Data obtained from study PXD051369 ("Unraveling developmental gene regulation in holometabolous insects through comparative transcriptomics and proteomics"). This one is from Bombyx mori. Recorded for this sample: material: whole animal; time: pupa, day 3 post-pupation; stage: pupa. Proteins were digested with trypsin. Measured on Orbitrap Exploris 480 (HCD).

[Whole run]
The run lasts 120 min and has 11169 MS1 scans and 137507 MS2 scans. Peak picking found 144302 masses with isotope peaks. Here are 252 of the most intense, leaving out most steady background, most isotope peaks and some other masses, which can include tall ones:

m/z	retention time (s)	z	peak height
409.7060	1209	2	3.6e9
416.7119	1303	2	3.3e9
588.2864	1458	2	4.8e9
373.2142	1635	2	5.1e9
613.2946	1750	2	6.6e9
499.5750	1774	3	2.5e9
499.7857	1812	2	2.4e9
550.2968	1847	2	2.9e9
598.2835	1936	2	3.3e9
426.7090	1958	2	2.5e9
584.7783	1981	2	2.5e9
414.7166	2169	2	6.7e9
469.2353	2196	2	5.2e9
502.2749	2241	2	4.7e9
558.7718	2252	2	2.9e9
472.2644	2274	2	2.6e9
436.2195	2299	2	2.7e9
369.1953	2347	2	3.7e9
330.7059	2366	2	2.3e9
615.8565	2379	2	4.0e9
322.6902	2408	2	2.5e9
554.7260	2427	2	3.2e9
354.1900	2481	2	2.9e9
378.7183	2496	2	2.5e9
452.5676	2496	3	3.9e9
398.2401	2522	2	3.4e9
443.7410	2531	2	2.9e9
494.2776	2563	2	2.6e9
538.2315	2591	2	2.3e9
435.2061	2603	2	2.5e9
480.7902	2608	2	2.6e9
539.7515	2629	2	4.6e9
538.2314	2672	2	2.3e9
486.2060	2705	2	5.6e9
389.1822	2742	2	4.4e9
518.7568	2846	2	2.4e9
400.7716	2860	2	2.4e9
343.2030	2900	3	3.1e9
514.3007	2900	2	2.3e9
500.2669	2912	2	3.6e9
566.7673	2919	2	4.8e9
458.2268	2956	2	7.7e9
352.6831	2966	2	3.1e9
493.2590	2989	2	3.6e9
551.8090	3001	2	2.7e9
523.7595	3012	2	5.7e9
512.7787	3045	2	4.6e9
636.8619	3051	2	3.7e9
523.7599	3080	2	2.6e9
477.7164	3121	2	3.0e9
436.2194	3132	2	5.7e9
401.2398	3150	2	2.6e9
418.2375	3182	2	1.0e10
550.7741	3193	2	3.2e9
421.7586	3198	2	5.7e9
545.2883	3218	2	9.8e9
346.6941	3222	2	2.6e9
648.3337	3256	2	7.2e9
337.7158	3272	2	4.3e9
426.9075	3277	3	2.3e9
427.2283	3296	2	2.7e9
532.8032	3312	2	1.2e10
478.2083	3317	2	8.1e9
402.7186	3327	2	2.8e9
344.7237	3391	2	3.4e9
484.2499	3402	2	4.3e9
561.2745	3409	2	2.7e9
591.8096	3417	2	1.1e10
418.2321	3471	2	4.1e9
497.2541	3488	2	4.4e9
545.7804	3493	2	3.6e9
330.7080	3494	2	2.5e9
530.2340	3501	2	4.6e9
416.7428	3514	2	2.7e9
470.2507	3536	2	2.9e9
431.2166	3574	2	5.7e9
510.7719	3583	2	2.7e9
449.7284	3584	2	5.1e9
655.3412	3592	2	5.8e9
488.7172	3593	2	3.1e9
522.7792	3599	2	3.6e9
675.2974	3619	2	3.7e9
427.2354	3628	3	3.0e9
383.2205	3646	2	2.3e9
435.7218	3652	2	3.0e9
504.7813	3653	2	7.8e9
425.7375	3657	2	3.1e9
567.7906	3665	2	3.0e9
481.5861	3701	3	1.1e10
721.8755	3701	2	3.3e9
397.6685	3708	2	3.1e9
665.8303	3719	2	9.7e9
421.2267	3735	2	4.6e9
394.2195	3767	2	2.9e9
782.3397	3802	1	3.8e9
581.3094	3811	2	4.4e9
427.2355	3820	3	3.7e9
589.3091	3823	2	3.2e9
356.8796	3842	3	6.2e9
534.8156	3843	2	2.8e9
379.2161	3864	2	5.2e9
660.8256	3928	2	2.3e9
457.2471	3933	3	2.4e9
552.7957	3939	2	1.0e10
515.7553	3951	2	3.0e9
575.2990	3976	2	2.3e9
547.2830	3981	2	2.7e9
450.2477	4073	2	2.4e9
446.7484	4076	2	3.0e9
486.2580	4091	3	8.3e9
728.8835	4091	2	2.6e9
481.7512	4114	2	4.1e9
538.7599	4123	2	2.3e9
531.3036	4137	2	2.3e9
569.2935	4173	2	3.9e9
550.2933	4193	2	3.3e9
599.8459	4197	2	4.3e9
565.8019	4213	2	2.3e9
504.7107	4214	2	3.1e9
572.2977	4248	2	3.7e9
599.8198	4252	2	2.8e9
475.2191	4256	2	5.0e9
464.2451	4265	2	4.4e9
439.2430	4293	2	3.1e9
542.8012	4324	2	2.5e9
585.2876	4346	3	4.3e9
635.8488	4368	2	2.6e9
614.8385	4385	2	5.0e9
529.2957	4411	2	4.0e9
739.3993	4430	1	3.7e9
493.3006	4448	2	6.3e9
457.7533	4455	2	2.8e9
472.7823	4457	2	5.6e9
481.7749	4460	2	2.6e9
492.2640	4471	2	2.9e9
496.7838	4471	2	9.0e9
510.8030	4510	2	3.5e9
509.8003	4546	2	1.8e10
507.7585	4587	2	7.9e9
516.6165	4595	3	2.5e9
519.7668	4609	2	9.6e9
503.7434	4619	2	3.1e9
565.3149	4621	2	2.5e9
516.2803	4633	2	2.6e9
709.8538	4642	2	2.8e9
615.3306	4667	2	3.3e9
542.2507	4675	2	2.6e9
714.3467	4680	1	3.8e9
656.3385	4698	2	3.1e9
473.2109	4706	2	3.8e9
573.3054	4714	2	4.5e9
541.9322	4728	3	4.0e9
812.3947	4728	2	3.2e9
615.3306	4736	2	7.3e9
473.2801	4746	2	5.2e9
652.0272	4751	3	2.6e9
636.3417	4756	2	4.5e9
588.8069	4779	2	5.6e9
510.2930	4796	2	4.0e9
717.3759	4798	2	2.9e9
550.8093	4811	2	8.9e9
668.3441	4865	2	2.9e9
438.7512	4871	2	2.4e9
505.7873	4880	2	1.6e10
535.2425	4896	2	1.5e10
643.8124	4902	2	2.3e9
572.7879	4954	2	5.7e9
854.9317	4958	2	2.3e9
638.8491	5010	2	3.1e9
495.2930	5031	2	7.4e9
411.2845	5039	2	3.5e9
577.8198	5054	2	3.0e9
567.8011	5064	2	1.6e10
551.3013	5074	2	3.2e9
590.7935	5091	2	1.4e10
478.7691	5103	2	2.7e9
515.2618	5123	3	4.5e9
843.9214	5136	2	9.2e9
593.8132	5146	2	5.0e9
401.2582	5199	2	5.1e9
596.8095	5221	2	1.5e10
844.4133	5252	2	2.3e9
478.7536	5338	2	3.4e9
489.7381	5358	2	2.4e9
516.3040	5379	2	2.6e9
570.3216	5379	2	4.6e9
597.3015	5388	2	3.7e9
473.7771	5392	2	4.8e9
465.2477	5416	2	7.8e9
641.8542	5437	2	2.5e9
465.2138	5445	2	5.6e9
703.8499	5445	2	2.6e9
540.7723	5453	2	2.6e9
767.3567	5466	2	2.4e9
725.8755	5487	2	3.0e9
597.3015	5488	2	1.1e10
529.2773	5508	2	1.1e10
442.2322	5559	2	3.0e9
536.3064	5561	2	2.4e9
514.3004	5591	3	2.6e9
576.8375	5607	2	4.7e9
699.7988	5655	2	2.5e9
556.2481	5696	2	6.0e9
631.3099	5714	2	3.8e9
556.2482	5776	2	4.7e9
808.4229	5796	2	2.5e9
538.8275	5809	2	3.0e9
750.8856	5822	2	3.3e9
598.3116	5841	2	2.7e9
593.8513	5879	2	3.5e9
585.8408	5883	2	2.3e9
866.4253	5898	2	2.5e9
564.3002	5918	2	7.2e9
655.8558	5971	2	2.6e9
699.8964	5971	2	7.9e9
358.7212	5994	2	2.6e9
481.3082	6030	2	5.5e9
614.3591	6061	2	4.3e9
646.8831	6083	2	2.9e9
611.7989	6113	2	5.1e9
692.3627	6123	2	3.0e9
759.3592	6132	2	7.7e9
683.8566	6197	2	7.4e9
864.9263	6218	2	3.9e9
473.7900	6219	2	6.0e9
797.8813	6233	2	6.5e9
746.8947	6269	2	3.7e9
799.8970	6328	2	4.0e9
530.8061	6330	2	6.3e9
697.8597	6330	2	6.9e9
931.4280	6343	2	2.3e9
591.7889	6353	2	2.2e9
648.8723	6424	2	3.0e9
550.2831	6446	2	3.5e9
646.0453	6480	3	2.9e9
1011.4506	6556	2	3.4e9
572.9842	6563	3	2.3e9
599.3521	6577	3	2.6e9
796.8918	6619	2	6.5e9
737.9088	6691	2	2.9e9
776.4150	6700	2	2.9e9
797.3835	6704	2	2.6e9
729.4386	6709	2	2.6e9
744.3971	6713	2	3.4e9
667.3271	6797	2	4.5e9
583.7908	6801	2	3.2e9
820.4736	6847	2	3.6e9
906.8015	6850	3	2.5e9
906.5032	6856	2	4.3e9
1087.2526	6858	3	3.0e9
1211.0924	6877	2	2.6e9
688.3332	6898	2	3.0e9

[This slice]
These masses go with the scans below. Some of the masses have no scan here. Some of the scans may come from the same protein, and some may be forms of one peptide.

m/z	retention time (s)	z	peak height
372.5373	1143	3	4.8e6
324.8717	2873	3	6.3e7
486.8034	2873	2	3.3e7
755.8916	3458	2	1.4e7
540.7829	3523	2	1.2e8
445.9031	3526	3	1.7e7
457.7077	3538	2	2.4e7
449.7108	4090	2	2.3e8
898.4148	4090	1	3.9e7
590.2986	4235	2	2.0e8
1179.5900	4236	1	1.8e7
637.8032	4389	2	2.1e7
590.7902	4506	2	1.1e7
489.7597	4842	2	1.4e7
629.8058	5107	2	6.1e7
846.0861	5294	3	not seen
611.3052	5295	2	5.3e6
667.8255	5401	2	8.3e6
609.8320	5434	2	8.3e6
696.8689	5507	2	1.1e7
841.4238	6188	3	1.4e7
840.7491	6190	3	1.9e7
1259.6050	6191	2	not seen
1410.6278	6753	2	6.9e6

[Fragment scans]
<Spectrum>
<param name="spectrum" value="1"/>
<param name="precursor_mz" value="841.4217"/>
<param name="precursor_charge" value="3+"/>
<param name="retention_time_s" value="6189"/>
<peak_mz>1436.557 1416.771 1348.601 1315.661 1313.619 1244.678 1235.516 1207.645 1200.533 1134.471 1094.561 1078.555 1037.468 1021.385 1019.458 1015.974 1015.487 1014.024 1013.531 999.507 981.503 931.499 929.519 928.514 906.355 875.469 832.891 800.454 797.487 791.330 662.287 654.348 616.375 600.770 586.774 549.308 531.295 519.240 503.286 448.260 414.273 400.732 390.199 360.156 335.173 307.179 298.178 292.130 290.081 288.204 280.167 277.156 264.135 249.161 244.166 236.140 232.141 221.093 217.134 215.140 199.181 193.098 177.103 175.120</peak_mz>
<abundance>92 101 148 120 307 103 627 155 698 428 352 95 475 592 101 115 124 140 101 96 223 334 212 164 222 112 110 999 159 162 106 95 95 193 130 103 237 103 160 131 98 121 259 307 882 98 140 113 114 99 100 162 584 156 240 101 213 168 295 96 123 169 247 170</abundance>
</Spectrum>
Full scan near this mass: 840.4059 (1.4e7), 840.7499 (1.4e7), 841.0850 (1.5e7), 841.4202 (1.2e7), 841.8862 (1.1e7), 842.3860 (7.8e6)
Interpretation: LQGAAHGDDTAYIIYMPSLINEK with an M+2 precursor
Confidence: 0.90
Next best: none
From: Carboxylesterase (692864, Q2F622)
Matched peaks:
internal-PSL-H2O: 280.167
internal-PSL: 298.178
y3: 390.199
y7^2+: 400.732
y4: 503.286
b11^2+: 519.240
b12^2+: 600.770
y5: 616.375
internal-PSLINE: 654.348
y7: 800.454
y8: 931.499
b11-H2O: 1019.458
b11: 1037.468
y9: 1094.561
b12: 1200.533
y10: 1207.645
b13: 1313.619

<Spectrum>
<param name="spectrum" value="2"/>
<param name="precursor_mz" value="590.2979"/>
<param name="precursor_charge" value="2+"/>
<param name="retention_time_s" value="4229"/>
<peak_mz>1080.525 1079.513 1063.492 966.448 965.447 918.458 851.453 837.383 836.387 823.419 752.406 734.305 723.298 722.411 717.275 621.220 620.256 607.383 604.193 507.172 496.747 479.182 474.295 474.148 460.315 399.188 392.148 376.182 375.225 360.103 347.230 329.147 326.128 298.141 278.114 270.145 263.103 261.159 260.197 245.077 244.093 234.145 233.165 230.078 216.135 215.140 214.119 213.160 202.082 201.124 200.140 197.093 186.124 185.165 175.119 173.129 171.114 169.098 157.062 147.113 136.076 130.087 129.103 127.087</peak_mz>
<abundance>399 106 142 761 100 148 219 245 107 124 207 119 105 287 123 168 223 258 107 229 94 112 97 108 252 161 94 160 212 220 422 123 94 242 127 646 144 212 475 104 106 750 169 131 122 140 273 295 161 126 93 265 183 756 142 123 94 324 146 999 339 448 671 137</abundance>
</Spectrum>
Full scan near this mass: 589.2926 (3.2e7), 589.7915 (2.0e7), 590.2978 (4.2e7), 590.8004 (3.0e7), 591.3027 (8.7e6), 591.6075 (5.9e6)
Interpretation: VNDEDFLISK
Confidence: 0.99
Next best: none
From: Carboxylesterase (692864, Q2F622)
Matched peaks:
y1-H2O: 129.103
y1-NH3: 130.087
y1: 147.113
a2: 186.124
b2-NH3: 197.093
b2: 214.119
y2-H2O: 216.135
y2: 234.145
b3: 329.147
y3: 347.230
internal-DED: 360.103
internal-EDF: 392.148
y4: 460.315
internal-NDED: 474.148
internal-DEDF: 507.172
y5: 607.383
y6: 722.411
y7: 851.453
y9-NH3: 1063.492
y9: 1080.525

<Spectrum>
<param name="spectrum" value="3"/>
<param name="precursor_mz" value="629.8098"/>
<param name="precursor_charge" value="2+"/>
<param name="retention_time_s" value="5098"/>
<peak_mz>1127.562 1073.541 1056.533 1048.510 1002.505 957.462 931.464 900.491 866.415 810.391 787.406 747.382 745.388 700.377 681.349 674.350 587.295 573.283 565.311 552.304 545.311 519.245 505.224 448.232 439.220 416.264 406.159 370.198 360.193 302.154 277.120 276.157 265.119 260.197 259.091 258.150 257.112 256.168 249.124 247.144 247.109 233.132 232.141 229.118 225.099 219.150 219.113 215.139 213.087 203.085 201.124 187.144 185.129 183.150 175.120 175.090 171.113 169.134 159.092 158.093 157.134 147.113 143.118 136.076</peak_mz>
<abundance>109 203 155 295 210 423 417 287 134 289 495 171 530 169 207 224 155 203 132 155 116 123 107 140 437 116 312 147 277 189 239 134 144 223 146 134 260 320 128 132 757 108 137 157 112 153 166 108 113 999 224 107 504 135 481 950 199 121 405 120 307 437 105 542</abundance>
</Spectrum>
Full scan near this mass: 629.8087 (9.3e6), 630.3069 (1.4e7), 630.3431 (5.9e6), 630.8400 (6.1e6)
Interpretation: MAVFEEIYEK
Confidence: 0.90
Next best: none
From: Carboxylesterase (692864, Q2F622)
Matched peaks:
imm. Y: 136.076
y1: 147.113
a2: 175.090
b2: 203.085
y2: 276.157
b3: 302.154
internal-FEE: 406.159
y3: 439.220
internal-FEEI: 519.245
y4: 552.304
y5: 681.349
y6: 810.391
y7: 957.462
y8: 1056.533
y9: 1127.562
Probable second peptide in the scan: LAAAWAEEALGR (2+, m/z 629.33): y1 175.120, b2 185.129, y2 232.141, b3 256.168, y4 416.264, y6 674.350, y7 745.388, y8 931.464, y9 1002.505, y10 1073.541

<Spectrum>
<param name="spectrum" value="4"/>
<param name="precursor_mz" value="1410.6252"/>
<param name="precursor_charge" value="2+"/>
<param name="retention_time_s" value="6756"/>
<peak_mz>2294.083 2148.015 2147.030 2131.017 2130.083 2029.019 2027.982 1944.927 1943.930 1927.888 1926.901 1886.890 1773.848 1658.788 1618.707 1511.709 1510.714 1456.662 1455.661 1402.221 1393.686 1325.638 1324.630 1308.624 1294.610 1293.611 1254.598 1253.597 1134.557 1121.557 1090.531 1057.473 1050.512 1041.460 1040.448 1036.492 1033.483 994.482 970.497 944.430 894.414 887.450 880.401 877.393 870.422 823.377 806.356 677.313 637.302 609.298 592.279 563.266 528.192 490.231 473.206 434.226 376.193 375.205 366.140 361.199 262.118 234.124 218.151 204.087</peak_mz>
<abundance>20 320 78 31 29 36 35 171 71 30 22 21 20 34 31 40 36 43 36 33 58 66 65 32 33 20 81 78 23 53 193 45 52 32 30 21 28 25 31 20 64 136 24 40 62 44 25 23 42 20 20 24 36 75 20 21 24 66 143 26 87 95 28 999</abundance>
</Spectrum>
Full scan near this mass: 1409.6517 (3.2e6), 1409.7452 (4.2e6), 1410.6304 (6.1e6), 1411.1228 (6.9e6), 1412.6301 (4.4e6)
Interpretation: NFLDFWAYPLNETDAK carrying about 876 Da of N-glycan of unsettled composition
Confidence: 0.90
Next best: none
From: Carboxylesterase (692864, Q2F622)
Matched peaks:
HexNAc: 204.087
y2: 218.151
a2: 234.124
b2: 262.118
HexHexNAc: 366.140
b3: 375.205
y4: 434.226
b4-NH3: 473.206
b4: 490.231
Hex2HexNAc: 528.192
y5: 563.266
b5: 637.302
y6: 677.313
b6-NH3: 806.356
b6: 823.377
y8-NH3: 870.422
b7-NH3: 877.393
y8: 887.450
b7: 894.414
y9-NH3: 1033.483
b8-NH3: 1040.448
b8-NH3 isotope: 1041.460
y9: 1050.512
b8: 1057.473
y10: 1121.557
b12: 1510.714
b12 isotope: 1511.709
Y0: 1943.930
Y1: 2147.030

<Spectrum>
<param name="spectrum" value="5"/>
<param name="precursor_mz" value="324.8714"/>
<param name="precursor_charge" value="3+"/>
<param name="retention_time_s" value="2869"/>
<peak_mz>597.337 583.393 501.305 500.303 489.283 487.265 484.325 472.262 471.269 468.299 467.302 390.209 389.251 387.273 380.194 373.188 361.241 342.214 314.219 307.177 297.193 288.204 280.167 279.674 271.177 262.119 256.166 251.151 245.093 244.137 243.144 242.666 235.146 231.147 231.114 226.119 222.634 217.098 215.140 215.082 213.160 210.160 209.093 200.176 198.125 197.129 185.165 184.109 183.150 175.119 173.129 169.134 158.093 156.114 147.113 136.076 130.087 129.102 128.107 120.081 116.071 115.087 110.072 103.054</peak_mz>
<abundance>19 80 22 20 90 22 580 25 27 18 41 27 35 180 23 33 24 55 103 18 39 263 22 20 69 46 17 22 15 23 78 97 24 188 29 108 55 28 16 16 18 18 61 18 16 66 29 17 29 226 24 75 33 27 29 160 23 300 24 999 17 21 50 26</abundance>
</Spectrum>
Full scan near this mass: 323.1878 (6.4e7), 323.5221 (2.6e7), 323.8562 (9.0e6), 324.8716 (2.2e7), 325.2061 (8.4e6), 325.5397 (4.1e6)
Interpretation: FNKVPVIR
Confidence: 0.99
Next best: none
From: Carboxylesterase (692864, Q2F622)
Matched peaks:
imm. F: 120.081
y1-NH3: 158.093
internal-VP-CO: 169.134
y1: 175.119
internal-VI-CO: 185.165
internal-VP: 197.129
internal-VI: 213.160
y4^2+: 242.666
internal-NK: 243.144
b2-NH3: 245.093
b2: 262.119
y2-NH3: 271.177
y2: 288.204
internal-NKV: 342.214
b3-NH3: 373.188
y3: 387.273
y4-NH3: 467.302
b4-H2O: 471.269
y4: 484.325
b4: 489.283
y5: 583.393

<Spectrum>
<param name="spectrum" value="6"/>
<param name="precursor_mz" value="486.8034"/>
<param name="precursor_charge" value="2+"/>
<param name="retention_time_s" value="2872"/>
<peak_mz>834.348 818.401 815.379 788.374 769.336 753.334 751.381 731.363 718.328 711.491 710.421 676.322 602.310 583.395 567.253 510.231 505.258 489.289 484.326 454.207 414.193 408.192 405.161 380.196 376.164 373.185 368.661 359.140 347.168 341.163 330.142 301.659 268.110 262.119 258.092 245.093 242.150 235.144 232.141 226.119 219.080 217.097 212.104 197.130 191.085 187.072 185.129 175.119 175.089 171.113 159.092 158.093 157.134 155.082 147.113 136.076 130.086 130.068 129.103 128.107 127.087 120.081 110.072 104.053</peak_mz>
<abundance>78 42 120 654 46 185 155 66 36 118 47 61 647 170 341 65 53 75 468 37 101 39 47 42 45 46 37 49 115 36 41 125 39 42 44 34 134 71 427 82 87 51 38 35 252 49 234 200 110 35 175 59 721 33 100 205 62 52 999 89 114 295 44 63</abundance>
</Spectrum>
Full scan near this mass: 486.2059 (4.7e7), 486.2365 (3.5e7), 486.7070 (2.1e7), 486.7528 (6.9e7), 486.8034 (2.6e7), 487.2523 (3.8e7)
The same neutral mass as scan 5, in a different charge state and at about the same time. Recurring here: scan 5's b2, b4, y1, y4 and y5.
Interpretation: FNKVPVIR
Confidence: 0.98
Next best: none
From: Carboxylesterase (692864, Q2F622)
Matched peaks:
imm. F: 120.081
y1-NH3: 158.093
y1: 175.119
b2-NH3: 245.093
b2: 262.119
b3-NH3: 373.185
y4: 484.326
b4: 489.289
y5: 583.395
y6: 711.491

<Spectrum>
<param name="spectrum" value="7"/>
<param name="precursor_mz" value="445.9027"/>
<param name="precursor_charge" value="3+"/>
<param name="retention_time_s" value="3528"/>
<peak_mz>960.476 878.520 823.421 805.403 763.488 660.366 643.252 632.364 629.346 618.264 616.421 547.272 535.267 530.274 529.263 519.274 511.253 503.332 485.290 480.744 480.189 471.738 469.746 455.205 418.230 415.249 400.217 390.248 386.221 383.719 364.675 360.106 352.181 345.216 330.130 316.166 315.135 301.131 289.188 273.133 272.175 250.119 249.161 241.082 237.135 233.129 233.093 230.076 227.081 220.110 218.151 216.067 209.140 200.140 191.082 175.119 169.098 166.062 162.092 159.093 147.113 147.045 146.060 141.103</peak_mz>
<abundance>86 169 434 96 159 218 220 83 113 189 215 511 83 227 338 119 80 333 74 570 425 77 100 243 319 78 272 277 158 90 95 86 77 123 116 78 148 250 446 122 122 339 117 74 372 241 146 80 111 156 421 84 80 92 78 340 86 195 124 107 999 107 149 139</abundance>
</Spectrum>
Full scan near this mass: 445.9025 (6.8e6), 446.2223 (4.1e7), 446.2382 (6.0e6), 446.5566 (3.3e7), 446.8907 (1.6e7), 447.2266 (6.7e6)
Against scan 2, this peptide measures about 156.11 Da heavier. Shifted by that mass: scan 2's y2 to 390.248 (y3 here), y3 to 503.332 (y4 here), y4 to 616.421 (y5 here), y5 to 763.488 (y6 here), y6 to 878.520 (y7 here).
Interpretation: VNDEDFLISKR
Confidence: 0.90
Next best: none
From: Carboxylesterase (692864, Q2F622)
Matched peaks:
y1: 175.119
y3: 390.248
y4: 503.332
y5: 616.421
y6: 763.488
y7: 878.520

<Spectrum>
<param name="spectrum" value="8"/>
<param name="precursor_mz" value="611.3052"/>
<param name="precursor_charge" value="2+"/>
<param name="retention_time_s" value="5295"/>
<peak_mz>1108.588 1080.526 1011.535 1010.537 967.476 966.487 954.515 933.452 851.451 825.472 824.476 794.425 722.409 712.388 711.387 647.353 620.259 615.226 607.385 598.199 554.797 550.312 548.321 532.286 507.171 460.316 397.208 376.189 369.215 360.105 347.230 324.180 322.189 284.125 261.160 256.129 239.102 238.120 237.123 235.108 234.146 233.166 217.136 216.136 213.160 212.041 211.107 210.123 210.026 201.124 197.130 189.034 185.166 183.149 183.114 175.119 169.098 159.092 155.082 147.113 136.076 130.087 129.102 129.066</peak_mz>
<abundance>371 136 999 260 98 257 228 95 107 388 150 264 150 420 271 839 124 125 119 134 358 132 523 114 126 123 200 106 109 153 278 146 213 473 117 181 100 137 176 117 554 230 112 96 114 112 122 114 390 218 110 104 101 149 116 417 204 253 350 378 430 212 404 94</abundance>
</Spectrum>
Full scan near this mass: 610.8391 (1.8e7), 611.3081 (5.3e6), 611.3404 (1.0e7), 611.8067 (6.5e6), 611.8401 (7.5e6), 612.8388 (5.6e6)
Relative to scan 2, the neutral mass is about 42.01 Da heavier. Recurring here: scan 2's y1, y2, y3, y4, y5, y6, y7 and y9. Shifted by that mass: that scan's b2 to 256.129.
Interpretation: [+42.0106]-VNDEDFLISK
Confidence: 0.85
Next best: none
From: Carboxylesterase (692864, Q2F622)
Matched peaks:
y1-H2O: 129.102
y1-NH3: 130.087
y1: 147.113
y2-H2O: 216.136
y2: 234.146
b2-H2O: 238.120
b2-NH3: 239.102
b2: 256.129
y3: 347.230
internal-DED: 360.105
internal-DFL: 376.189
y4: 460.316
internal-DEDF: 507.171
b5-NH3: 598.199
y5: 607.385
b5: 615.226
y6: 722.409
y7: 851.451
y8: 966.487
y9: 1080.526

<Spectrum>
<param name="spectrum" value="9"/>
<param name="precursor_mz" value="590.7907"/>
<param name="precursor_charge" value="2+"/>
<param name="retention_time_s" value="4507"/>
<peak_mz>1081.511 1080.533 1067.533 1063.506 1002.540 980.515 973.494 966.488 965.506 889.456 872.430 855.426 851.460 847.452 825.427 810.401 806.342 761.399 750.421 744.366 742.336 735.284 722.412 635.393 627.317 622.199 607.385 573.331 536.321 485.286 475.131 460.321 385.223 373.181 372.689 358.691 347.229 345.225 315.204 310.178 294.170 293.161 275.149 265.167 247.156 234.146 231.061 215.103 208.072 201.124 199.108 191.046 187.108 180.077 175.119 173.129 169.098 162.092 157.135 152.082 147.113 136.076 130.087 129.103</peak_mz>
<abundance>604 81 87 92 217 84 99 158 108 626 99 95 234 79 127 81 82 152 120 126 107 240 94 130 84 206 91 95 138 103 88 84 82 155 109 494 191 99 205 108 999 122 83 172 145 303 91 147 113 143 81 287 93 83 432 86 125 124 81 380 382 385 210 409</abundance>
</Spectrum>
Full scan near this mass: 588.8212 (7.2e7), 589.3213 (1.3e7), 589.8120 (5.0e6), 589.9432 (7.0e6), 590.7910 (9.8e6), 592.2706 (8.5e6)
Relative to scan 2, this peptide measures about 0.99 Da heavier. Recurring here: that scan's y1, y2, y3, y4, y5, y6 and y7. Moved by the same mass: that scan's b2 to 215.103, y9 to 1081.511.
Interpretation: VN[+0.9840]DEDFLISK
Confidence: 0.99
Next best: none
From: Carboxylesterase (692864, Q2F622)
Matched peaks:
y1-H2O: 129.103
y1-NH3: 130.087
y1: 147.113
a2: 187.108
b2: 215.103
y2: 234.146
y3: 347.229
y4: 460.321
internal-N[+0.9840]DED: 475.131
y5: 607.385
y6: 722.412
y7: 851.460
y8: 966.488
y9-H2O: 1063.506
y9: 1081.511

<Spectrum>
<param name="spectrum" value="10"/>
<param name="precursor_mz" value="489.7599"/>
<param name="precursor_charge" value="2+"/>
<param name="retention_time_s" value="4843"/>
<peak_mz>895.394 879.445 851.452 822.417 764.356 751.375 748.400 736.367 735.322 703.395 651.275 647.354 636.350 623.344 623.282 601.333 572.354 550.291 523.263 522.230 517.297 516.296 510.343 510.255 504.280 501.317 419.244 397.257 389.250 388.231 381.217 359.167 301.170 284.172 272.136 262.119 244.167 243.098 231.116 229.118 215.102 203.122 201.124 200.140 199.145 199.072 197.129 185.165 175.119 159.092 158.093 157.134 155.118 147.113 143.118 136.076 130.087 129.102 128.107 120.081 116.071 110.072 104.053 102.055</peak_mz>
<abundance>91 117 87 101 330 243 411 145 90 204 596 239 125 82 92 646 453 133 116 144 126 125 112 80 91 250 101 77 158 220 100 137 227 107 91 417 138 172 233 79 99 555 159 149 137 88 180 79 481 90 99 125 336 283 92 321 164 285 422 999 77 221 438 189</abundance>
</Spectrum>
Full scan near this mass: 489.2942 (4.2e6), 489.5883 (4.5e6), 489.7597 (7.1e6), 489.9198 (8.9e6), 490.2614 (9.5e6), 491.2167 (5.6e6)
Interpretation: VMFPDITR
Confidence: 0.95
Next best: none
From: Piezo-type mechanosensitive ion channel component (A0A8R2LUD8)
Matched peaks:
imm. M: 104.053
imm. F: 120.081
y1-NH3: 158.093
y1: 175.119
a2: 203.122
b2: 231.116
y5^2+: 301.170
y3: 389.250
y4: 504.280
y5: 601.333
y6: 748.400
y7: 879.445

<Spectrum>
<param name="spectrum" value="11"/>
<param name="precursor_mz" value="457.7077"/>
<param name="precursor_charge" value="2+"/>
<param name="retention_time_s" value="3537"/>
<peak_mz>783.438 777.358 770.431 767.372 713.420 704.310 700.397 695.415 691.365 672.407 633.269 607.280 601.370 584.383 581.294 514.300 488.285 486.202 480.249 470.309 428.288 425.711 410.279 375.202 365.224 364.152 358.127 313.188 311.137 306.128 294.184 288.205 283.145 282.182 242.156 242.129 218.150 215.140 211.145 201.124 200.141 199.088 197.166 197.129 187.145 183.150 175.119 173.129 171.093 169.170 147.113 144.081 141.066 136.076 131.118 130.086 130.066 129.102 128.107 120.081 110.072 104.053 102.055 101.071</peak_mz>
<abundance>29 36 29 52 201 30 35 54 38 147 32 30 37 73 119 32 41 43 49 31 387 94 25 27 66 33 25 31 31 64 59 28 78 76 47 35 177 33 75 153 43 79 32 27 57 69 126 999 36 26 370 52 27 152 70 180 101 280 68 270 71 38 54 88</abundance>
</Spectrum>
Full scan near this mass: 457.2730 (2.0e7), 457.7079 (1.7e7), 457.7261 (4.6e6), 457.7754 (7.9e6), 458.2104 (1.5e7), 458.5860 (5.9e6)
Interpretation: M[+15.9949]WTDFAK
Confidence: 0.99
Next best: none
From: Carboxylesterase (692864, Q2F622)
Matched peaks:
imm. M: 104.053
imm. F: 120.081
y1-H2O: 129.102
y1-NH3: 130.086
y1: 147.113
y2-H2O: 200.141
y2-NH3: 201.124
y2: 218.150
a2: 306.128
internal-TDF: 364.152
y3: 365.224
parent-CH4SO^2+: 425.711
y4: 480.249
b4-CH4SO: 486.202
y5: 581.294
b5-CH4SO: 633.269
b6-CH4SO: 704.310
y6: 767.372

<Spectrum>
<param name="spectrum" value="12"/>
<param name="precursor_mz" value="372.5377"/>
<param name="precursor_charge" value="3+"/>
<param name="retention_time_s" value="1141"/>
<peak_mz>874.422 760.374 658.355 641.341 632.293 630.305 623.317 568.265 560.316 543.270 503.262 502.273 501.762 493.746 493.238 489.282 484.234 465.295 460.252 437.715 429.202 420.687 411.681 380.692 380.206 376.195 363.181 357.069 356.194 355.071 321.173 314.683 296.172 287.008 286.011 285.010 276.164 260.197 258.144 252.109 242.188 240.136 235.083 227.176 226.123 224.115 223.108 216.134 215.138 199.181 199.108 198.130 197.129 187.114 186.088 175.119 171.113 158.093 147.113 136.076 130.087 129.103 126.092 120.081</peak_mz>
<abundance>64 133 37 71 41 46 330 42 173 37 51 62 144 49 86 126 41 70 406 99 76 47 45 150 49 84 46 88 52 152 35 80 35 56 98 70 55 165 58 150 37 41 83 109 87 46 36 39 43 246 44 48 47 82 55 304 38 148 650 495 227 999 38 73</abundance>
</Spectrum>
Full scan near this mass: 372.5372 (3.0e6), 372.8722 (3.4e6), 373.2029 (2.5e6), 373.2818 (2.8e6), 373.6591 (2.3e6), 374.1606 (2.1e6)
Interpretation: LKNHYSPTR
Confidence: 0.99
Next best: none
From: Carboxylesterase (692864, Q2F622)
Matched peaks:
imm. Y: 136.076
y1-NH3: 158.093
y1: 175.119
y3^2+: 187.114
b2: 242.188
y2: 276.164
y3-NH3: 356.194
internal-KNH: 380.206
y6^2+: 380.692
y7-NH3^2+: 429.202
y7^2+: 437.715
y4: 460.252
y8^2+: 501.762
internal-KNHY: 543.270
y5: 623.317
y6: 760.374
y7: 874.422

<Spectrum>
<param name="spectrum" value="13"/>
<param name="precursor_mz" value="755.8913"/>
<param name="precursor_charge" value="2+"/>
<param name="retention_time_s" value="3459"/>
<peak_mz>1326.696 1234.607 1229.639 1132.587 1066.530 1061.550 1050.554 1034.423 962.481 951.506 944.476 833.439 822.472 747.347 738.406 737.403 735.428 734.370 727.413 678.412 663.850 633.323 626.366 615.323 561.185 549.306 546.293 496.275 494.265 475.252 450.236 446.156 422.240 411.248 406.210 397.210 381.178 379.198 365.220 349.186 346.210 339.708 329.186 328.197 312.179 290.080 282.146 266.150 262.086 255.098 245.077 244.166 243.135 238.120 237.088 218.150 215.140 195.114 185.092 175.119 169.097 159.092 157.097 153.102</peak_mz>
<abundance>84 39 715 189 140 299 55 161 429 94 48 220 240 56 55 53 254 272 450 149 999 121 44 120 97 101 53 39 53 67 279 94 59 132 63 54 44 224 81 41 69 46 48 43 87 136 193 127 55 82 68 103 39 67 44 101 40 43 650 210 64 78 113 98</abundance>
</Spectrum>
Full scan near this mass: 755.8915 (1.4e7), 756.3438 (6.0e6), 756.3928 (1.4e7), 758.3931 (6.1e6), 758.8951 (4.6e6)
Interpretation: QLHAVDLDSSNRR
Confidence: 0.45
Next best: none
From: EGF-like domain-containing protein (A0A8R2R2V1), if the peptide is right
Matched peaks:
y1: 175.119
y6: 734.370
y8-H2O: 944.476
y8: 962.481
y9: 1061.550
b10: 1066.530
y10: 1132.587

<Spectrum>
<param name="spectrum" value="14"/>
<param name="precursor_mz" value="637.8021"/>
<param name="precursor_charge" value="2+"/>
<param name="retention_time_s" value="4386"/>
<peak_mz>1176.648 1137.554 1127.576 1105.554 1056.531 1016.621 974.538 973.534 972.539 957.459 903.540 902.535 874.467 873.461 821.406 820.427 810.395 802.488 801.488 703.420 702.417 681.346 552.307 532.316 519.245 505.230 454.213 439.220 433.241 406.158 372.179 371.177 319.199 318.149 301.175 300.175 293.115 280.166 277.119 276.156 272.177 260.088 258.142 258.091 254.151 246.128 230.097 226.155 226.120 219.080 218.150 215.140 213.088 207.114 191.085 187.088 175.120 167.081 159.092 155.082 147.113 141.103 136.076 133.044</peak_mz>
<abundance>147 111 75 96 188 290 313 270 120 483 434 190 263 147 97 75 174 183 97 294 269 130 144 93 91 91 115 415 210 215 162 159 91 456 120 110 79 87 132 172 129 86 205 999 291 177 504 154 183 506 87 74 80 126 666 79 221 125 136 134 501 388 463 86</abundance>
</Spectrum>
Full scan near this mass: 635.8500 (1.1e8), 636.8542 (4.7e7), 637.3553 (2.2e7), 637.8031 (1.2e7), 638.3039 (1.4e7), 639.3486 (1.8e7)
Relative to scan 3, the neutral mass is about 15.98 Da heavier. Shared peaks include that scan's y2, y3, y4, y5, y6, y7, y8 and y9.
Interpretation: M[+15.9949]AVFEEIYEK
Confidence: 0.99
Next best: none
From: Carboxylesterase (692864, Q2F622)
Matched peaks:
imm. Y: 136.076
y1: 147.113
b2-CH4SO: 155.082
a2: 191.085
b2: 219.080
b3-CH4SO: 254.151
y2-H2O: 258.142
y2: 276.156
b3: 318.149
internal-EEI: 372.179
y3: 439.220
internal-VFEE: 505.230
internal-FEEI: 519.245
y4: 552.307
y5: 681.346
y6: 810.395
y7: 957.459
y8: 1056.531
y9: 1127.576

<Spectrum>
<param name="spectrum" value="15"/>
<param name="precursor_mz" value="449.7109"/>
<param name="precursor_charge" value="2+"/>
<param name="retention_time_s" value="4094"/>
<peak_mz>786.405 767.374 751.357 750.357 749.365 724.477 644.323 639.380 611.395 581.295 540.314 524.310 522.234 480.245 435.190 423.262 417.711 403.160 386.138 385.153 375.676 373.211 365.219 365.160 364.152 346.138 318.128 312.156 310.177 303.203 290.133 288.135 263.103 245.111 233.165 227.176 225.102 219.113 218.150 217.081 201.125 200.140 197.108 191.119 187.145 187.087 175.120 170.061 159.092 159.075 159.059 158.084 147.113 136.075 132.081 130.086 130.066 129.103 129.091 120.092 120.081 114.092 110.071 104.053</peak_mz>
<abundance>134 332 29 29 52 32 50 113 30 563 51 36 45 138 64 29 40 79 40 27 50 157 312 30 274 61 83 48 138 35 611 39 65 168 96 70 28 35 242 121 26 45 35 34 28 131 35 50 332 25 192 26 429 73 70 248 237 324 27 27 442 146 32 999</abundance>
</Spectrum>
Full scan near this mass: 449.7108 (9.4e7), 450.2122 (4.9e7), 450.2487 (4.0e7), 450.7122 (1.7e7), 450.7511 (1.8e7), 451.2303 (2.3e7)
Relative to scan 11, this peptide measures about 15.99 Da lighter. The peaks in common include that scan's y1, y2, y3, y4, y5 and y6.
Interpretation: MWTDFAK
Confidence: 0.99
Next best: none
From: Carboxylesterase (692864, Q2F622)
Matched peaks:
imm. M: 104.053
imm. F: 120.081
y1-H2O: 129.103
y1-NH3: 130.086
y1: 147.113
imm. W: 159.092
internal-FA-CO: 191.119
y2-H2O: 200.140
y2-NH3: 201.125
internal-TD: 217.081
y2: 218.150
internal-FA: 219.113
internal-DF: 263.103
internal-WT: 288.135
a2: 290.133
b2: 318.128
internal-TDF-H2O: 346.138
internal-TDF: 364.152
y3: 365.219
y6-NH3^2+: 375.676
internal-WTD-H2O: 385.153
internal-WTD: 403.160
internal-TDFA: 435.190
y4: 480.245
y5: 581.295
y6-H2O: 749.365
y6: 767.374

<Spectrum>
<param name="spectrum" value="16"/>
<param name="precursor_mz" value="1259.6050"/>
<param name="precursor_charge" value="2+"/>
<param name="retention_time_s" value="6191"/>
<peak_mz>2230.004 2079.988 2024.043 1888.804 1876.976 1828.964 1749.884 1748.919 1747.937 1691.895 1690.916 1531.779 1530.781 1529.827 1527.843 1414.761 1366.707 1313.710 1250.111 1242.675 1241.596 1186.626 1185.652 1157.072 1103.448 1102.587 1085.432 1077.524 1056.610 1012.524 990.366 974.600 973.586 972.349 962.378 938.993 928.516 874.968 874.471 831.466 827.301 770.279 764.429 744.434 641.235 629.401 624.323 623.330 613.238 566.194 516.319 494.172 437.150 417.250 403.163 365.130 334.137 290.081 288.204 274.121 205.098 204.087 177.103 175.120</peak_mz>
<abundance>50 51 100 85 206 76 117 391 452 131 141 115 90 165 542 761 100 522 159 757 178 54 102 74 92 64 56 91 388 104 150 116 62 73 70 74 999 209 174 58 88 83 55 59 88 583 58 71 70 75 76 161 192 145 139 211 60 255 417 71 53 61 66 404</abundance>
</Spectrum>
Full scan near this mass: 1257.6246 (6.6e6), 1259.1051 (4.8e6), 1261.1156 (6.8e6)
Interpretation: GFC[+57.0215]EFEGYLTAGEKPSDLVEIR with an M+1 precursor
Confidence: 0.99
Next best: none
From: Carboxylesterase (692864, Q2F622)
Matched peaks:
y1: 175.120
a2: 177.103
b2: 205.098
y2: 288.204
internal-C[+57.0215]E: 290.081
b3: 365.130
y3: 417.250
internal-FC[+57.0215]E: 437.150
b4: 494.172
y4: 516.319
internal-C[+57.0215]EFE: 566.194
y5: 629.401
b5: 641.235
y6: 744.434
y14^2+: 764.429
b6: 770.279
b7: 827.301
y7: 831.466
y16^2+: 874.471
y16^2+ isotope: 874.968
y8: 928.516
y17^2+: 938.993
a8: 962.378
b8-H2O: 972.349
b8: 990.366
y18^2+: 1012.524
y9: 1056.610
b9-H2O: 1085.432
b9: 1103.448
y20^2+: 1157.072
y10: 1185.652
y11: 1242.675
parent-H2O^2+: 1250.111
y12: 1313.710
y13: 1414.761
y14: 1527.843
y15: 1690.916
y16: 1747.937
y17: 1876.976
b17: 1888.804
y18: 2024.043
b20: 2230.004

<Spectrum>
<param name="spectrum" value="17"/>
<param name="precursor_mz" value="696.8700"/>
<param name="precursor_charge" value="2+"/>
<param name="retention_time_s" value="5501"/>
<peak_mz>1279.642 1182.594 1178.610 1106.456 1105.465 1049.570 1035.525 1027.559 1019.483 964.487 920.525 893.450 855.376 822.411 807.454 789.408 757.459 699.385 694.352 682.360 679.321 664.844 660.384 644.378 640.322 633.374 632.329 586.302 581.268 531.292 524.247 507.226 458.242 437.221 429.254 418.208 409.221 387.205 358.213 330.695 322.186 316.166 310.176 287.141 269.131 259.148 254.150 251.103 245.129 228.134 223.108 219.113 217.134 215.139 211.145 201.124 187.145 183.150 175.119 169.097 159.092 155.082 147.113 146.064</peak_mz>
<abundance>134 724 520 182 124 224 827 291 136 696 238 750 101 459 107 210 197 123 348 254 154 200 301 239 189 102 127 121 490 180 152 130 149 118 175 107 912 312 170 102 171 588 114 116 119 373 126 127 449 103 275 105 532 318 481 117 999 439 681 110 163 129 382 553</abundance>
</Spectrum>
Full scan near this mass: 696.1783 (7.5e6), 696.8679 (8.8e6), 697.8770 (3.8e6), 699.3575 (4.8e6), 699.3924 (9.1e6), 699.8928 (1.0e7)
Interpretation: TIEEYLLINER
Confidence: 0.99
Next best: none
From: Piezo-type mechanosensitive ion channel component (A0A8R2LUD8)
Matched peaks:
y1: 175.119
a2: 187.145
b2: 215.139
y2-NH3: 287.141
y3: 418.208
y4: 531.292
y5: 644.378
y6: 757.459
y7: 920.525
y8: 1049.570
y9: 1178.610

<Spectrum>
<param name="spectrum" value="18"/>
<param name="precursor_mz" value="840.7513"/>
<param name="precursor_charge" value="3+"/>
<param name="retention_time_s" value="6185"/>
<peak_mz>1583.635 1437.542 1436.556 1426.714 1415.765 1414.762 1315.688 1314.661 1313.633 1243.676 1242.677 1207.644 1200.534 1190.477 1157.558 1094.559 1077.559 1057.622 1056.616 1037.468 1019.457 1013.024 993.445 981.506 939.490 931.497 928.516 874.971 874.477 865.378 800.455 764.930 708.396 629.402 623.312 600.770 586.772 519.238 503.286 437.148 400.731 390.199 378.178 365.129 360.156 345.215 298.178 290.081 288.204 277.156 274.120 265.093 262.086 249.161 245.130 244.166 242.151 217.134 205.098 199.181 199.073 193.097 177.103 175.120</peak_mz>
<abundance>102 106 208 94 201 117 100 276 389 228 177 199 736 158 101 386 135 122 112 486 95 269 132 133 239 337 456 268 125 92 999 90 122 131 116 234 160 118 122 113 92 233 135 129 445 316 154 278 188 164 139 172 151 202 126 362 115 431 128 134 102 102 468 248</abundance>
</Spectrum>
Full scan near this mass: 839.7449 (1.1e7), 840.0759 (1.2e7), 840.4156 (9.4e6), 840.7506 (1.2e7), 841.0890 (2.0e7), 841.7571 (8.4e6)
Interpretation: LQGAAHGDDTAYIIYMPSLINEK
Confidence: 0.90
Next best: none
From: Carboxylesterase (692864, Q2F622)
Matched peaks:
b2: 242.151
internal-PSL: 298.178
y3: 390.199
y7^2+: 400.731
y4: 503.286
b11^2+: 519.238
b12^2+: 600.770
y7: 800.455
b9: 865.378
y8: 931.497
b11-H2O: 1019.457
b11: 1037.468
y9: 1094.559
b12: 1200.534
y10: 1207.644
b14: 1426.714

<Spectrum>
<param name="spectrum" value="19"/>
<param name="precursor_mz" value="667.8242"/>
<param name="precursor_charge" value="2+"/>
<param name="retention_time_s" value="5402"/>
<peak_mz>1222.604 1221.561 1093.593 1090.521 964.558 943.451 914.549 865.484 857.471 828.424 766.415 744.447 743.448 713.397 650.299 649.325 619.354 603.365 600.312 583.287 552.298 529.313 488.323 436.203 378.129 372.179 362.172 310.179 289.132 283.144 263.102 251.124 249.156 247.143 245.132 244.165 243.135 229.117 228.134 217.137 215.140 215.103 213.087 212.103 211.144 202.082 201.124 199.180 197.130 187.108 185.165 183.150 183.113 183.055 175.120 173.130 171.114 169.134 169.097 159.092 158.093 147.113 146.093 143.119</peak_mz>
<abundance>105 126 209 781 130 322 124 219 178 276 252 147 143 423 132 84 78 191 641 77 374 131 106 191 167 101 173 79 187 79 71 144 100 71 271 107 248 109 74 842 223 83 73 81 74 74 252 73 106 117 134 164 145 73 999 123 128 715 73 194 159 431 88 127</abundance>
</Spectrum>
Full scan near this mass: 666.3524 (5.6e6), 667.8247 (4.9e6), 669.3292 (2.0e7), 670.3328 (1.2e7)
Interpretation: IMFDDLPNVDR
Confidence: 0.99
Next best: none
From: Piezo-type mechanosensitive ion channel component (A0A8R2LUD8)
Matched peaks:
y1-NH3: 158.093
y1: 175.120
a2: 217.137
b2: 245.132
internal-FDD: 378.129
y5-NH3: 583.287
y5: 600.312
y6: 713.397
y7: 828.424
y8: 943.451
y9: 1090.521
y10: 1221.561

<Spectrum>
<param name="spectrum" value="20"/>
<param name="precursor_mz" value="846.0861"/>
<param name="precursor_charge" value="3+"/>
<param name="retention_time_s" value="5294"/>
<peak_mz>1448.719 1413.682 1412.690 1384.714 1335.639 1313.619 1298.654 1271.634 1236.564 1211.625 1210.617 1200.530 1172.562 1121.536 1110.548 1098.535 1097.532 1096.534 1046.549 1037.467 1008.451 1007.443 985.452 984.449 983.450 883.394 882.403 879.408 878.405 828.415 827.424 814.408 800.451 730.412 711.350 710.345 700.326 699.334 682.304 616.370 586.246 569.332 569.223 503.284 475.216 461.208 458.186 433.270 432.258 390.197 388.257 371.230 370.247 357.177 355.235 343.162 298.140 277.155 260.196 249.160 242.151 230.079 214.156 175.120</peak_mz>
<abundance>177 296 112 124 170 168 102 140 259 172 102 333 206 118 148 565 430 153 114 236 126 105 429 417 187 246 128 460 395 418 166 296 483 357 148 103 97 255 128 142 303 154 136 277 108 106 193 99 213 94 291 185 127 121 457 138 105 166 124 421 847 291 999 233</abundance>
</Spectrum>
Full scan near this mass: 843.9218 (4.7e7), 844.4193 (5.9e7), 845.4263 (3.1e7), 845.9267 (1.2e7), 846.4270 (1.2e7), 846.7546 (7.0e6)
Relative to scan 18, the neutral mass is about 16.00 Da heavier. Recurring here: that scan's b2, b11, b12, y3, y4 and y7. Moved by the same mass: scan 18's y9 to 1110.548.
Interpretation: LQGAAHGDDTAYIIYM[+15.9949]PSLINEK
Confidence: 0.90
Next best: none
From: Carboxylesterase (692864, Q2F622)
Matched peaks:
a2: 214.156
b2: 242.151
internal-INE: 357.177
y3: 390.197
y4: 503.284
y5: 616.370
y7: 800.451
y14-H2O^2+: 827.424
b11: 1037.467
y9-CH4SO: 1046.549
y9: 1110.548
b12: 1200.530
b13: 1313.619

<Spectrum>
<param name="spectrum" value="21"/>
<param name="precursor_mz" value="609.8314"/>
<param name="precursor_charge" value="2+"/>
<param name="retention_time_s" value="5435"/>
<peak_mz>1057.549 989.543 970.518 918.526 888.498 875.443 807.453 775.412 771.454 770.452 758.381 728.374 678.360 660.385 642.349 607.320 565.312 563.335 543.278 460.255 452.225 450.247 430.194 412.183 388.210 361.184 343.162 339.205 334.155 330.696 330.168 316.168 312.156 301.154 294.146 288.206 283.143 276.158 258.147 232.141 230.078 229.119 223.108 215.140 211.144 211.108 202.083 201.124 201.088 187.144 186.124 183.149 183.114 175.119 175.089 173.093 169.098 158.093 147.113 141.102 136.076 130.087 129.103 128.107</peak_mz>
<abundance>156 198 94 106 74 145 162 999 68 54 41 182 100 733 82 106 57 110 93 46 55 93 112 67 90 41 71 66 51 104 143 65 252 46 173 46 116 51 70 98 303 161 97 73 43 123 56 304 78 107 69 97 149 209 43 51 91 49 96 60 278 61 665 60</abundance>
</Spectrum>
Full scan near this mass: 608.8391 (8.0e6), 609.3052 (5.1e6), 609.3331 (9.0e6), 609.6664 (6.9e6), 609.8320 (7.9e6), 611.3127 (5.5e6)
Interpretation: EVTLPAFVEGR with an M+1 precursor
Confidence: 0.99
Next best: none
From: Piezo-type mechanosensitive ion channel component (A0A8R2LUD8)
Matched peaks:
y1-NH3: 158.093
y1: 175.119
a2: 201.124
b2-H2O: 211.108
b2: 229.119
y2: 232.141
b3-H2O: 312.156
internal-PAF: 316.168
b3: 330.168
y3: 361.184
y7^2+: 388.210
y4: 460.255
y5: 607.320
y6: 678.360
y7-NH3: 758.381
y7: 775.412
y8: 888.498
y9: 989.543

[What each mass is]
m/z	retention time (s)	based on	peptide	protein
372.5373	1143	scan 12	LKNHYSPTR	Carboxylesterase (Q2F622)
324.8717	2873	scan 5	FNKVPVIR	Carboxylesterase (Q2F622)
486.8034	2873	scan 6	FNKVPVIR	Carboxylesterase (Q2F622)
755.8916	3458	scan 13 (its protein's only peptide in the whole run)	QLHAVDLDSSNRR (only a guess)	EGF-like domain-containing protein (A0A8R2R2V1), if the peptide is right (rests on one peptide)
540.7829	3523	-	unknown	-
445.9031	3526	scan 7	VNDEDFLISKR	Carboxylesterase (Q2F622)
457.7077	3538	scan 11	M[+15.9949]WTDFAK	Carboxylesterase (Q2F622)
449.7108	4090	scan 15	MWTDFAK	Carboxylesterase (Q2F622)
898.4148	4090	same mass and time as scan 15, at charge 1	MWTDFAK	Carboxylesterase (Q2F622)
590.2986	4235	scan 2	VNDEDFLISK	Carboxylesterase (Q2F622)
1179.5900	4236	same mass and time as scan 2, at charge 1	VNDEDFLISK	Carboxylesterase (Q2F622)
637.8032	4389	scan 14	M[+15.9949]AVFEEIYEK	Carboxylesterase (Q2F622)
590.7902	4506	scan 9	VN[+0.9840]DEDFLISK	Carboxylesterase (Q2F622)
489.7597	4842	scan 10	VMFPDITR	Piezo-type mechanosensitive ion channel component (A0A8R2LUD8)
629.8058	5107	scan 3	MAVFEEIYEK	Carboxylesterase (Q2F622)
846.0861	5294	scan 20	LQGAAHGDDTAYIIYM[+15.9949]PSLINEK	Carboxylesterase (Q2F622)
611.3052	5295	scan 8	[+42.0106]-VNDEDFLISK	Carboxylesterase (Q2F622)
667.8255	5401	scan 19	IMFDDLPNVDR	Piezo-type mechanosensitive ion channel component (A0A8R2LUD8)
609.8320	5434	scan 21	EVTLPAFVEGR with an M+1 precursor	Piezo-type mechanosensitive ion channel component (A0A8R2LUD8)
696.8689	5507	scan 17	TIEEYLLINER	Piezo-type mechanosensitive ion channel component (A0A8R2LUD8)
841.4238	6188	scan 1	LQGAAHGDDTAYIIYMPSLINEK with an M+2 precursor	Carboxylesterase (Q2F622)
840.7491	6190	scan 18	LQGAAHGDDTAYIIYMPSLINEK	Carboxylesterase (Q2F622)
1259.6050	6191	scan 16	GFC[+57.0215]EFEGYLTAGEKPSDLVEIR with an M+1 precursor	Carboxylesterase (Q2F622)
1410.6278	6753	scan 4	NFLDFWAYPLNETDAK carrying about 876 Da of N-glycan of unsettled composition	Carboxylesterase (Q2F622)

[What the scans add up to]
- Scans 1, 2, 3, 4, 5, 6, 7, 8, 9, 11, 12, 14, 15, 16, 18 and 20: 9 peptides of Carboxylesterase (692864, Q2F622). These scans cover residues 328-357, 361-376, 441-474, 478-484 and 519-537 of its 540 residues.
- Scans 10, 17, 19 and 21: 4 peptides of Piezo-type mechanosensitive ion channel component (A0A8R2LUD8). These scans cover residues 661-671, 981-988, 2347-2357 and 2502-2512 of its 2573 residues.